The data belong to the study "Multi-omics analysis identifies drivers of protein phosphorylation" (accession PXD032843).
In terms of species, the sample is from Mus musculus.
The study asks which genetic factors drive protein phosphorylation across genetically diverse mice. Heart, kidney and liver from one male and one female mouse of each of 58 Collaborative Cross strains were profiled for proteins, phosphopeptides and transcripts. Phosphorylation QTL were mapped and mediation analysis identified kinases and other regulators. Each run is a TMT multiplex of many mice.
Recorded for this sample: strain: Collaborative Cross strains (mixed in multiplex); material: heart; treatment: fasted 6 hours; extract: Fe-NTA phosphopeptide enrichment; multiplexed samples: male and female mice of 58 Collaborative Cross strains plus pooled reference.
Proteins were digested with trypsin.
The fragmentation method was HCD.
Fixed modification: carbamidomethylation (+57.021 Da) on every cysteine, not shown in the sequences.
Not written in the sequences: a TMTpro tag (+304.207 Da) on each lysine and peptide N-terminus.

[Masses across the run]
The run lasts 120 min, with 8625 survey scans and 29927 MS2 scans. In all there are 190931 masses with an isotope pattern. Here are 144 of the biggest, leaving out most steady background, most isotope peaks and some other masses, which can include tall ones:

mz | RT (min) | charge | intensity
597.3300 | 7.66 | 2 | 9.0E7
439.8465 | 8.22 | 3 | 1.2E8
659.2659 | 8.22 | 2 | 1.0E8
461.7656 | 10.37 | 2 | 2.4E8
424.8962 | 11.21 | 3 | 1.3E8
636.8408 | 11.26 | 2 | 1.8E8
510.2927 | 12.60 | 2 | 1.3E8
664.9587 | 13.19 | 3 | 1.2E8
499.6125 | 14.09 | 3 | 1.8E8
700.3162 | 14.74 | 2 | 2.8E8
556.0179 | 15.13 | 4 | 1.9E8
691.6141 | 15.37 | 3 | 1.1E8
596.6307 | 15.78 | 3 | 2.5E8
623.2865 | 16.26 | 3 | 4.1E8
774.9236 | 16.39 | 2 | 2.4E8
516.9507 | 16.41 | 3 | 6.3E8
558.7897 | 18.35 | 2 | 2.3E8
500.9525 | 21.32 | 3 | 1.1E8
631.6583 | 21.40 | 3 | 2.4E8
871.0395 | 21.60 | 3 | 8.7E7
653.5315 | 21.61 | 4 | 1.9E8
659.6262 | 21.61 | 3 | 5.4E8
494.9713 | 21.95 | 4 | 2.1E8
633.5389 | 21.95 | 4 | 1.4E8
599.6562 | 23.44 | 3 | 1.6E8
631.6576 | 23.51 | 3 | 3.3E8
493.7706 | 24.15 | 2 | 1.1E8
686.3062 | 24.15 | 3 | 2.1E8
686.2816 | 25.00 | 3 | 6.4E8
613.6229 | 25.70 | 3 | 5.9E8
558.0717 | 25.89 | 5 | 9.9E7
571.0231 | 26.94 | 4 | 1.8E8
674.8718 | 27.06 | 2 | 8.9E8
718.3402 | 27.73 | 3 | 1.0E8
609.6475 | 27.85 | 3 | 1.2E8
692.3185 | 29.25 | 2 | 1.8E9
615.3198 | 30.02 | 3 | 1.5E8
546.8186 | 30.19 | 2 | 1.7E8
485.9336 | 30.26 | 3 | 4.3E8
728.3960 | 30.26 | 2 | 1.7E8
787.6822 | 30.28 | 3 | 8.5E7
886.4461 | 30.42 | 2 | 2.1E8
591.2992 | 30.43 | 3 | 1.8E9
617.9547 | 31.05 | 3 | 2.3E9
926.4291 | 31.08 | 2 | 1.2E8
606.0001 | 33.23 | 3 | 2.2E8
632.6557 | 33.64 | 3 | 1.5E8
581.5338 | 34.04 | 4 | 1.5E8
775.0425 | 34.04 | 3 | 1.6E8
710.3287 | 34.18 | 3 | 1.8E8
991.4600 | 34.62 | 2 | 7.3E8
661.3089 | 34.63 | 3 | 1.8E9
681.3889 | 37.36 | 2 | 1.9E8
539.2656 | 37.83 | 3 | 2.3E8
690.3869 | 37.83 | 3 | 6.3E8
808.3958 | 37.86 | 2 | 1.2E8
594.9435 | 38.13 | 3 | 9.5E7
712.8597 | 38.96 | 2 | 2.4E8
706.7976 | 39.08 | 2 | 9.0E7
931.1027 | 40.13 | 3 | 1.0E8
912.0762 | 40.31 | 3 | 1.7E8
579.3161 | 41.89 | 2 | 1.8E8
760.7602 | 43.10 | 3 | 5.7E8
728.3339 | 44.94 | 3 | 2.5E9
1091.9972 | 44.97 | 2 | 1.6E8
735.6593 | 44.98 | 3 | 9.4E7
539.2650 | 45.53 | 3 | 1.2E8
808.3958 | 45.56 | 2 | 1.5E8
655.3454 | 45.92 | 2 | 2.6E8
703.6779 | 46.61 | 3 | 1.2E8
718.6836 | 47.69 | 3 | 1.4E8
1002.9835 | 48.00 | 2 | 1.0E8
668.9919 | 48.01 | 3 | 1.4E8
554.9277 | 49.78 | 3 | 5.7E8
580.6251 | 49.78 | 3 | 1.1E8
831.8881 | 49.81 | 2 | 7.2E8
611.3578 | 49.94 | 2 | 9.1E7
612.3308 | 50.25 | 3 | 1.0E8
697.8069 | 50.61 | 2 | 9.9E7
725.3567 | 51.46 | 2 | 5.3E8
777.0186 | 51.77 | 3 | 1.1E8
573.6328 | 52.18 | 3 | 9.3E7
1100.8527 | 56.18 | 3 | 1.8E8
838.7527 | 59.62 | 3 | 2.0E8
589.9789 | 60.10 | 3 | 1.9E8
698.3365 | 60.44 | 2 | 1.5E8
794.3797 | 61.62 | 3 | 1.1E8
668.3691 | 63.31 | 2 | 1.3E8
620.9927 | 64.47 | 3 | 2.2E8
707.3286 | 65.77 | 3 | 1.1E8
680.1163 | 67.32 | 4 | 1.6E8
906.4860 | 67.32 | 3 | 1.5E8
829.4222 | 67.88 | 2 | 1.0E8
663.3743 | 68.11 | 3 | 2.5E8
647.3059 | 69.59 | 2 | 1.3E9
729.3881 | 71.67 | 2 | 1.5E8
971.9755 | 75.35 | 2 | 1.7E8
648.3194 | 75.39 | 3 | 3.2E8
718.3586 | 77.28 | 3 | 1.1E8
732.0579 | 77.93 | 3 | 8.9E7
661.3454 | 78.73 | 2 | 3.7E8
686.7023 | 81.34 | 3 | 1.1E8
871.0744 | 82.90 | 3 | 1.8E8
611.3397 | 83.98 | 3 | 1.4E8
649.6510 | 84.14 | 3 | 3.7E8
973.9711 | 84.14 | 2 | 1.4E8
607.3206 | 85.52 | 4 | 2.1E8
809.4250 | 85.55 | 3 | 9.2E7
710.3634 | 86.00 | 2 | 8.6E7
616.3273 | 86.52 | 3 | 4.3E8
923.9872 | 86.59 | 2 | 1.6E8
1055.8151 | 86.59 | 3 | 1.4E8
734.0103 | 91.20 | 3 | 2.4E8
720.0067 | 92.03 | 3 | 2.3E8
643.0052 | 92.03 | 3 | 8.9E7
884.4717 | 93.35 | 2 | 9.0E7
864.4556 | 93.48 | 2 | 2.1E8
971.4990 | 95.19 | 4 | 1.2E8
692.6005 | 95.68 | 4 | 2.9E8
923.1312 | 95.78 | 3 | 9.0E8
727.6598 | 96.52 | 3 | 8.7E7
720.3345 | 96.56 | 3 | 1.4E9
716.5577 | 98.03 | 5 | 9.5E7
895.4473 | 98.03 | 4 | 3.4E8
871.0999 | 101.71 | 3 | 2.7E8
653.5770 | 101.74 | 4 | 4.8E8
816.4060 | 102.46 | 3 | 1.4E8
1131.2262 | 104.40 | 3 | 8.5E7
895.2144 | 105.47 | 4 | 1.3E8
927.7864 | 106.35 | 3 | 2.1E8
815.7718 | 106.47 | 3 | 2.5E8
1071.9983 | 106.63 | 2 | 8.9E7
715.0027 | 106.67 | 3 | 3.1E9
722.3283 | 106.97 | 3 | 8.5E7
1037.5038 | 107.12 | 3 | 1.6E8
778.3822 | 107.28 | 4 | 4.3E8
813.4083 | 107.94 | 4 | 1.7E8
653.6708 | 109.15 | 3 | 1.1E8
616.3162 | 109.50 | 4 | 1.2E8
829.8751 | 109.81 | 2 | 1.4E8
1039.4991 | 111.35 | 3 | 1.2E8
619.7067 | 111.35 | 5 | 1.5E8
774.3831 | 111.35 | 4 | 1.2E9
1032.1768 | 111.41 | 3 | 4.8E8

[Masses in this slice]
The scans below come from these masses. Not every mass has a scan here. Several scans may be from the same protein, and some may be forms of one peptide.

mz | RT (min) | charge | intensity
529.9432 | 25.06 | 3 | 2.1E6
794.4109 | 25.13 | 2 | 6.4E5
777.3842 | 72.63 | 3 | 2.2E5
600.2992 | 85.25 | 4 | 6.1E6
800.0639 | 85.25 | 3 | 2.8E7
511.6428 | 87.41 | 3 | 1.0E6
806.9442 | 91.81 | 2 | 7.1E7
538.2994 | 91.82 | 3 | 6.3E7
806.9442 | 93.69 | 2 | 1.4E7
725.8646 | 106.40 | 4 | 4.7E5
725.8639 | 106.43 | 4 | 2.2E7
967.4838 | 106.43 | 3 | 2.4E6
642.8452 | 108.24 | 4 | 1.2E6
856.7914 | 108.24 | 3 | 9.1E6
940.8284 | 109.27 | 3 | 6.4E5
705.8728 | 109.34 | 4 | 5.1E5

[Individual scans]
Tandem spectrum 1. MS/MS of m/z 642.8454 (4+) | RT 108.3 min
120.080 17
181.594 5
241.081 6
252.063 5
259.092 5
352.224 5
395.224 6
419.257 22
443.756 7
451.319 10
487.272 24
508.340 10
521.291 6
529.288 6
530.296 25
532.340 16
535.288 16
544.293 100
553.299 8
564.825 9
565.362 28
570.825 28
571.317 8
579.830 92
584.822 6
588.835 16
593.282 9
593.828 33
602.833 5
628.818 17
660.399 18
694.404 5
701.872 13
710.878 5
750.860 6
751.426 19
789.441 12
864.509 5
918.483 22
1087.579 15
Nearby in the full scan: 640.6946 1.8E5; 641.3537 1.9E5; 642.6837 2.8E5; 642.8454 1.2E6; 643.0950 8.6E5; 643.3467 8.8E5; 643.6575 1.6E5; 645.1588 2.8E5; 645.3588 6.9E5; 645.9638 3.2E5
Peak labels: {"y1": 451.319, "y2": 508.340, "y3": 565.362, "y4": 694.404, "y5": 751.426, "y6": 864.509, "b1": 419.257, "b2": 532.340, "b3": 660.399, "b4": 789.441, "b5": 918.483, "y9-18^2": 602.833}
Possible peptides:
  NLQEEISDLTEQLGEGGK (confident)
Source protein: Myosin-6 (Myh6, Q02566)

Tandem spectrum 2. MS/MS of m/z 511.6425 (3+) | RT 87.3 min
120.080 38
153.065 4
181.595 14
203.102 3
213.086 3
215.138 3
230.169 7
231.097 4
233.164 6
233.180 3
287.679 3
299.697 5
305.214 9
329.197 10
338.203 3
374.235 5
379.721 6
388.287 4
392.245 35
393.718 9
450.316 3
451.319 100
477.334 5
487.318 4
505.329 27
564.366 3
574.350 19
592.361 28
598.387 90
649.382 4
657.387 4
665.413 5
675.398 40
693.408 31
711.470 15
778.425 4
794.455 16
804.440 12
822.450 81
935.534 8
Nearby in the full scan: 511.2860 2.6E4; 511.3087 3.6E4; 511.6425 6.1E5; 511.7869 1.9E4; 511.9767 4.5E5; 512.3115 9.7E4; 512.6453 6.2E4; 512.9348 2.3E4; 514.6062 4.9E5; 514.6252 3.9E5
Peak labels: {"y1": 451.319, "y2": 598.387, "y2^2": 299.697, "y3": 711.470, "b1": 392.245, "b2": 505.329, "b3": 592.361, "b4": 693.408, "b5": 822.450, "b6": 935.534, "b2-18": 487.318, "b3-18": 574.350, "b4-18": 675.398, "b5-18": 804.440, "a2": 477.334, "a3": 564.366, "a4": 665.413, "a5": 794.455, "internal-TE-28": 203.102, "internal-TE-18": 213.086, "internal-TE": 231.097, "imm(F)": 120.080, "tag ion": 305.214}
Possible peptides:
  SLSTELFK (possible)
  SLSTEIFK (possible)
Leucine and isoleucine cannot be told apart here.
Source protein: Myosin-6 (Myh6, Q02566) (or a close relative)

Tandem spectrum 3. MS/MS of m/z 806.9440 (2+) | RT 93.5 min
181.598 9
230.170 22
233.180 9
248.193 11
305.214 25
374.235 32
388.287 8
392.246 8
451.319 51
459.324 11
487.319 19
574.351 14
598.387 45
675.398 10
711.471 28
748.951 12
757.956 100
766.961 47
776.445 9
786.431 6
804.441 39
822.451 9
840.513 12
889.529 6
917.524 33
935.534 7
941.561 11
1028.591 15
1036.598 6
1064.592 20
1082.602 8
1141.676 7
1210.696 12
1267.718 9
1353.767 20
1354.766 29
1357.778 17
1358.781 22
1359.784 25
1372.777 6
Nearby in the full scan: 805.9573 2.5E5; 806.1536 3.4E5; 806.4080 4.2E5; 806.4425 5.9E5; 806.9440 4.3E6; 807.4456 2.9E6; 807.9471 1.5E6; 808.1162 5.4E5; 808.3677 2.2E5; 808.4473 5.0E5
Peak labels: {"y1": 451.319, "y2": 598.387, "y3": 711.471, "y4": 840.513, "y5": 941.561, "y6": 1028.591, "y7": 1141.676, "b2-98": 487.319, "b3-98": 574.351, "b4-98": 675.398, "b5-98": 804.441, "b6-98": 917.524, "b7-98": 1064.592, "parent-98^2": 757.956, "tag ion": 305.214}
Possible peptides:
  S(+79.97)LSTELFK (possible)
  S(+79.97)LSTEIFK (possible)
Leucine and isoleucine cannot be told apart here.
Source protein: Myosin-6 (Myh6, Q02566) (or a close relative)

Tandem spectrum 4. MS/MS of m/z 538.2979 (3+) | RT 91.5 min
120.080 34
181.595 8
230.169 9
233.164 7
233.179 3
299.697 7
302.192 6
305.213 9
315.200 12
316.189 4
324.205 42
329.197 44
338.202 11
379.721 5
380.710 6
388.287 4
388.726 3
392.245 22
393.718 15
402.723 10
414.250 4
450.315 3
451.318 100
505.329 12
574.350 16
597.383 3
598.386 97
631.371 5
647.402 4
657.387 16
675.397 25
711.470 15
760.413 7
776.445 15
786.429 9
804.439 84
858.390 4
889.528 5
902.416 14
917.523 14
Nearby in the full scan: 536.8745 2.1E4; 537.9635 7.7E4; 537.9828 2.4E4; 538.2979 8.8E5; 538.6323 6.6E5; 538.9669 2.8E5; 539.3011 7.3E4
Peak labels: {"y1": 451.318, "y2": 598.386, "y2^2": 299.697, "y3": 711.470, "b1": 392.245, "b2": 505.329, "b5": 902.416, "b3-98": 574.350, "b4-98": 675.397, "b5-98": 804.439, "b6-98": 917.523, "imm(F)": 120.080, "tag ion": 305.213}
Possible peptides:
  SLS(+79.97)TELFK (probable)
  SLST(+79.97)ELFK (unlikely)
  SLST(+79.97)EIFK (unlikely)
Source protein: Myosin-6 (Myh6, Q02566) (or a close relative)

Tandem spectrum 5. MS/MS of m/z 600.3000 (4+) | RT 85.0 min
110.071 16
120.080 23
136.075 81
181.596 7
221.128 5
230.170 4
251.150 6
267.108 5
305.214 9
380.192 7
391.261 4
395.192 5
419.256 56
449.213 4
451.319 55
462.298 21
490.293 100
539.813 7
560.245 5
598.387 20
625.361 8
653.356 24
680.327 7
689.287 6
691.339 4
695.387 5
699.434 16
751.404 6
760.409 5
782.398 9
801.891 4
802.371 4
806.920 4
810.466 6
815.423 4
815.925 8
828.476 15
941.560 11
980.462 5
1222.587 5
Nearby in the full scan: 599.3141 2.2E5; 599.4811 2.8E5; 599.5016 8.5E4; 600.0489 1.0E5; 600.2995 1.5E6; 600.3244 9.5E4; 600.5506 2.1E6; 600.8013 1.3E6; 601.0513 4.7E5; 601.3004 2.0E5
Peak labels: {"y1": 451.319, "y2": 598.387, "y3": 699.434, "y4": 828.476, "y5": 941.560, "y6^2": 539.813, "b1": 419.256, "b2": 490.293, "b3": 653.356, "b4": 782.398, "y4-18": 810.466, "y9-98^2": 695.387, "b6-98": 980.462, "b8-98": 1222.587, "b9-98^2": 680.327, "a1": 391.261, "a2": 462.298, "a3": 625.361, "internal-HL": 251.150, "internal-EH": 267.108, "internal-LEH": 380.192, "imm(H)": 110.071, "imm(F)": 120.080, "imm(Y)": 136.075, "tag ion": 305.214}
Possible peptides:
  NAYEES(+79.97)LEHLETFK (confident)
Source protein: Myosin-6 (Myh6, Q02566) (or a close relative)

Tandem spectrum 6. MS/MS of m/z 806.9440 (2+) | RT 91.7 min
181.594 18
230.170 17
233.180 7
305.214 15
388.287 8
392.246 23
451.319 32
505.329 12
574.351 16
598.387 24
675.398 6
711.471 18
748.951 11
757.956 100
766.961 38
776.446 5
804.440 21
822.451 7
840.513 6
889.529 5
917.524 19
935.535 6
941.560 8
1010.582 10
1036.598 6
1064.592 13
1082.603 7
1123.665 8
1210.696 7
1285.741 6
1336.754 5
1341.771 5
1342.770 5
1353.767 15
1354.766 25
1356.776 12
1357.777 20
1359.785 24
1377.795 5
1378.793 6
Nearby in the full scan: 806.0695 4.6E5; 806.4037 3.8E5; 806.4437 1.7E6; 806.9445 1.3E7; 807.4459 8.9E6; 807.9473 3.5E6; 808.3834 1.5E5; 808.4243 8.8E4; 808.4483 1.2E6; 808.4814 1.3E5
Peak labels: {"y1": 451.319, "y2": 598.387, "y3": 711.471, "y4": 840.513, "y5": 941.560, "b1": 392.246, "b2": 505.329, "y6-98": 1010.582, "y7-98": 1123.665, "b3-98": 574.351, "b4-98": 675.398, "b5-98": 804.440, "b6-98": 917.524, "b7-98": 1064.592, "parent-98^2": 757.956, "tag ion": 305.214}
Possible peptides:
  SLS(+79.97)TELFK (possible)
  SLS(+79.97)TEIFK (possible)
Leucine and isoleucine cannot be told apart here.
Source protein: Myosin-6 (Myh6, Q02566) (or a close relative)

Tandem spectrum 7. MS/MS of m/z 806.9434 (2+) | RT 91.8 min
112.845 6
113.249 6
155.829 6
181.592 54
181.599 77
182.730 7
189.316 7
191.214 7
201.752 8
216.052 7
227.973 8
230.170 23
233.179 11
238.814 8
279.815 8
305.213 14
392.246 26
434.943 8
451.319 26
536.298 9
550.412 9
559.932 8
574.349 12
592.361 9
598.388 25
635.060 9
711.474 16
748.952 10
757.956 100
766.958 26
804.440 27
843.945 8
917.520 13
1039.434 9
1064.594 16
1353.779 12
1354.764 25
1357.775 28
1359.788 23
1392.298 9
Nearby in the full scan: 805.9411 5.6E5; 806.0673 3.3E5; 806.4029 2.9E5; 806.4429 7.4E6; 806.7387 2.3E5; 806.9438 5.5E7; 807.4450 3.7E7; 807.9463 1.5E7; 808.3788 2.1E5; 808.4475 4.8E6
Peak labels: {"y1": 451.319, "y2": 598.388, "y3": 711.474, "b1": 392.246, "b3": 592.361, "b3-18": 574.349, "b5-98": 804.440, "b6-98": 917.520, "b7-98": 1064.594, "parent-98^2": 757.956, "tag ion": 305.213}
Possible peptides:
  SLST(+79.97)ELFK (possible)
  SLST(+79.97)EIFK (possible)
  SLS(+79.97)TELFK (unlikely)
Source protein: Myosin-6 (Myh6, Q02566) (or a close relative)

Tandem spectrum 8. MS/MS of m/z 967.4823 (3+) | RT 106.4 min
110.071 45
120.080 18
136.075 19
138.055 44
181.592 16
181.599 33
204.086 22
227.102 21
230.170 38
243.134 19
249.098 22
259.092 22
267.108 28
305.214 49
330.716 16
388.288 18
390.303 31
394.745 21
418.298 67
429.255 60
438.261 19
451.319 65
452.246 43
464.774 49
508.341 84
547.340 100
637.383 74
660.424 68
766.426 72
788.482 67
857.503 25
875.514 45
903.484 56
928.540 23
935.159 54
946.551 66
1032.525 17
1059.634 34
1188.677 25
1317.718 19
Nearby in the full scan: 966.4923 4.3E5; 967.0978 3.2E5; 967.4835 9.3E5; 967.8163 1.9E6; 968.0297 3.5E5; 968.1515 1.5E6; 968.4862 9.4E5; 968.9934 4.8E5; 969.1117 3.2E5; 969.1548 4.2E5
Peak labels: {"y1": 451.319, "y2": 508.341, "y3": 637.383, "y4": 766.426, "y5": 903.484, "y5^2": 452.246, "y6": 1032.525, "b1": 418.298, "b2": 547.340, "b3": 660.424, "b4": 788.482, "b5": 875.514, "b6": 946.551, "b7": 1059.634, "b8": 1188.677, "b9": 1317.718, "b5-18": 857.503, "b6-18": 928.540, "a1": 390.303, "internal-EL": 243.134, "internal-EH-18": 249.098, "internal-EE": 259.092, "internal-EH": 267.108, "imm(H)": 110.071, "tag ion": 305.214}
Possible peptides:
  LELQSALEEAEAS(+79.97)LEHEEGK (confident)
Source protein: Myosin-6 (Myh6, Q02566) (or a close relative)

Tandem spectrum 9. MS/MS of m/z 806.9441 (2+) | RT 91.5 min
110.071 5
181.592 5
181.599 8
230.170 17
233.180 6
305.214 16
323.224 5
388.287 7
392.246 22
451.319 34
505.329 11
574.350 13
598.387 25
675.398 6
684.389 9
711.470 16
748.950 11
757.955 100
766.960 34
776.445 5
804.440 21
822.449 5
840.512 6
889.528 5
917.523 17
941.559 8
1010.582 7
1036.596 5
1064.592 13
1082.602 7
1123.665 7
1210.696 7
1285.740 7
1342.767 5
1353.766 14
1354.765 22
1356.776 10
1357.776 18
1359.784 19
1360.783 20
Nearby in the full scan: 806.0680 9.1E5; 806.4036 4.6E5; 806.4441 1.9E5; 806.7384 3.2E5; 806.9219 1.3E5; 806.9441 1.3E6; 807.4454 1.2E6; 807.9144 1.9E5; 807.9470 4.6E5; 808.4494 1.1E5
Peak labels: {"y1": 451.319, "y2": 598.387, "y3": 711.470, "y4": 840.512, "y5": 941.559, "b1": 392.246, "b2": 505.329, "y6-98": 1010.582, "y7-98": 1123.665, "b3-98": 574.350, "b4-98": 675.398, "b5-98": 804.440, "b6-98": 917.523, "b7-98": 1064.592, "parent-98^2": 757.955, "tag ion": 305.214}
Possible peptides:
  SLS(+79.97)TELFK (possible)
  SLS(+79.97)TEIFK (possible)
Leucine and isoleucine cannot be told apart here.
Source protein: Myosin-6 (Myh6, Q02566) (or a close relative)

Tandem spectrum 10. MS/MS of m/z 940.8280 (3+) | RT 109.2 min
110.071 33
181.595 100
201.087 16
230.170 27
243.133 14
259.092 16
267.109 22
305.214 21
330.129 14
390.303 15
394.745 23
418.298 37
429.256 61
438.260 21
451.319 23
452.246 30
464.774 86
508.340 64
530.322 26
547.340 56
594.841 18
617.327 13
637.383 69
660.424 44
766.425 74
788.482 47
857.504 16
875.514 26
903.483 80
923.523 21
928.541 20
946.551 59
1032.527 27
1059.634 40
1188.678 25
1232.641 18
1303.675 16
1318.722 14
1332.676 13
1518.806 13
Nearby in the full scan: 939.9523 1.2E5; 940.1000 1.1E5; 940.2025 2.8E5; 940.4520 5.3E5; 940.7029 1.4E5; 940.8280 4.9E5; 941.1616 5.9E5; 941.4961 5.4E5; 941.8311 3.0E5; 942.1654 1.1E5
Relative to scan 8, the neutral mass is about 79.96 Da lighter. Shared peaks include scan 8's b8, y1, y2, y3, y4, y5, y5^2 and y6.
Peak labels: {"y1": 451.319, "y2": 508.340, "y3": 637.383, "y4": 766.425, "y5": 903.483, "y5^2": 452.246, "y6": 1032.527, "y8": 1232.641, "y9": 1303.675, "b1": 418.298, "b2": 547.340, "b3": 660.424, "b4": 788.482, "b5": 875.514, "b6": 946.551, "b7": 1059.634, "b8": 1188.678, "b5-18": 857.504, "b6-18": 928.541, "a1": 390.303, "internal-EA": 201.087, "internal-EL": 243.133, "internal-EE": 259.092, "internal-EH": 267.109, "internal-EEA": 330.129, "imm(H)": 110.071, "tag ion": 305.214}
Possible peptides:
  LELQSALEEAEASLEHEEGK (confident)
Source protein: Myosin-6 (Myh6, Q02566) (or a close relative)

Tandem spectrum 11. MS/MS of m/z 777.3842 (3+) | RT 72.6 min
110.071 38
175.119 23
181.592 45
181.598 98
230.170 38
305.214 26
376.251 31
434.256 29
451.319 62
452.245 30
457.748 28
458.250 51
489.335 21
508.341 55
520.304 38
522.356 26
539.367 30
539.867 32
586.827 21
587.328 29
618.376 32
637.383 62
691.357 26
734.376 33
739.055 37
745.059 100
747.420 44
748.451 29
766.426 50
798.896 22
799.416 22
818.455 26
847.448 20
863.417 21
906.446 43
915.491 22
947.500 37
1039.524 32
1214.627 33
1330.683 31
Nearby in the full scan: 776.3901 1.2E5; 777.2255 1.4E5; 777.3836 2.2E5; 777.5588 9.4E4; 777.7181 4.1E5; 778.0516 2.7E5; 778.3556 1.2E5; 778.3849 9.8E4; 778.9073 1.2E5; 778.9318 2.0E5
Relative to scan 8, the neutral mass is about 570.29 Da lighter. The peaks in common include scan 8's y1, y2, y3, y4 and y5^2. Shifted by that mass: that scan's b6 to 376.251 (b1 here), b7 to 489.335 (b2 here), b8 to 618.376 (b3 here), b9 to 747.420 (b4 here).
Peak labels: {"y1": 451.319, "y2": 508.341, "y3": 637.383, "y4": 766.426, "y5^2": 452.245, "b1": 376.251, "b2": 489.335, "b3": 618.376, "b4": 747.420, "b5": 818.455, "b6": 947.500, "y8-98": 1214.627, "imm(H)": 110.071, "tag ion": 305.214}
Possible peptides:
  ALEEAEAS(+79.97)LEHEEGK (confident)
Source protein: Myosin-6 (Myh6, Q02566) (or a close relative)

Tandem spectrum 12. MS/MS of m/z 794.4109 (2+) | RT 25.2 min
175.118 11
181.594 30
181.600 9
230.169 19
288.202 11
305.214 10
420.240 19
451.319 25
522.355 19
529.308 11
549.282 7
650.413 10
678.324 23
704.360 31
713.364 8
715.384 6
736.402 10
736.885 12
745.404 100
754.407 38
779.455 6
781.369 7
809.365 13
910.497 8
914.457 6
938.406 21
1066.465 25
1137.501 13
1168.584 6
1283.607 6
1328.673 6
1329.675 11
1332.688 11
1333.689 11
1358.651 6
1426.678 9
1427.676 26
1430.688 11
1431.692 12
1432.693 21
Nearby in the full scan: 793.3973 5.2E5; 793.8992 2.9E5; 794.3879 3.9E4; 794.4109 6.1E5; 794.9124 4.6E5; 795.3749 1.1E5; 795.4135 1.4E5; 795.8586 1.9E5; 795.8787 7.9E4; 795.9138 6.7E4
Peak labels: {"y1": 451.319, "y2": 522.355, "y3": 650.413, "y4": 779.455, "y5": 910.497, "y7": 1168.584, "b1": 420.240, "b2": 549.282, "b3": 678.324, "b4": 809.365, "b5": 938.406, "b6": 1066.465, "b7": 1137.501, "a4": 781.369, "tag ion": 305.214}
Possible peptides:
  DEEMEQAK (confident)
Source protein: Myosin-6 (Myh6, Q02566) (or a close relative)

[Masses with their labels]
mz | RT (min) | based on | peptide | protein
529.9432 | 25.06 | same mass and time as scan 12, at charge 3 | DEEMEQAK | Myh6 (or a close relative)
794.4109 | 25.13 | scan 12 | DEEMEQAK | Myh6 (or a close relative)
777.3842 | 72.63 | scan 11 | ALEEAEAS(+79.97)LEHEEGK | Myh6 (or a close relative)
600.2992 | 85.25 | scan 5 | NAYEES(+79.97)LEHLETFK | Myh6 (or a close relative)
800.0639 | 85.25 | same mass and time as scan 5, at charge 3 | NAYEES(+79.97)LEHLETFK | Myh6 (or a close relative)
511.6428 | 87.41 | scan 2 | SLSTELFK (I or L uncertain) | Myh6 (or a close relative)
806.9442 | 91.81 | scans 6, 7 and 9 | SLS(+79.97)TELFK (I or L uncertain) | Myh6 (or a close relative)
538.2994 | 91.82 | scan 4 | SLS(+79.97)TELFK (site uncertain) | Myh6 (or a close relative)
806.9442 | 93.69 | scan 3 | S(+79.97)LSTELFK (I or L uncertain) | Myh6 (or a close relative)
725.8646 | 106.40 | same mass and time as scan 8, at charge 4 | LELQSALEEAEAS(+79.97)LEHEEGK | Myh6 (or a close relative)
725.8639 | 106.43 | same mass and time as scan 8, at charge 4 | LELQSALEEAEAS(+79.97)LEHEEGK | Myh6 (or a close relative)
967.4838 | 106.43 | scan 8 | LELQSALEEAEAS(+79.97)LEHEEGK | Myh6 (or a close relative)
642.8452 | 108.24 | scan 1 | NLQEEISDLTEQLGEGGK | Myh6
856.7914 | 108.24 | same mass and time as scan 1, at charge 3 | NLQEEISDLTEQLGEGGK | Myh6
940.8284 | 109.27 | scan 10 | LELQSALEEAEASLEHEEGK | Myh6 (or a close relative)
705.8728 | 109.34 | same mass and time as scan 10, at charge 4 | LELQSALEEAEASLEHEEGK | Myh6 (or a close relative)

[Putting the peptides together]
- Scans 1, 2, 3, 4, 5, 6, 7, 8, 9, 10, 11 and 12: 6 peptides of Myosin-6 (Myh6, Q02566). These scans cover residues 1478-1485, 1488-1501, 1506-1523, 1540-1559 and 1582-1589 of its 1938 residues. 5 of the peptides could also come from a close relative.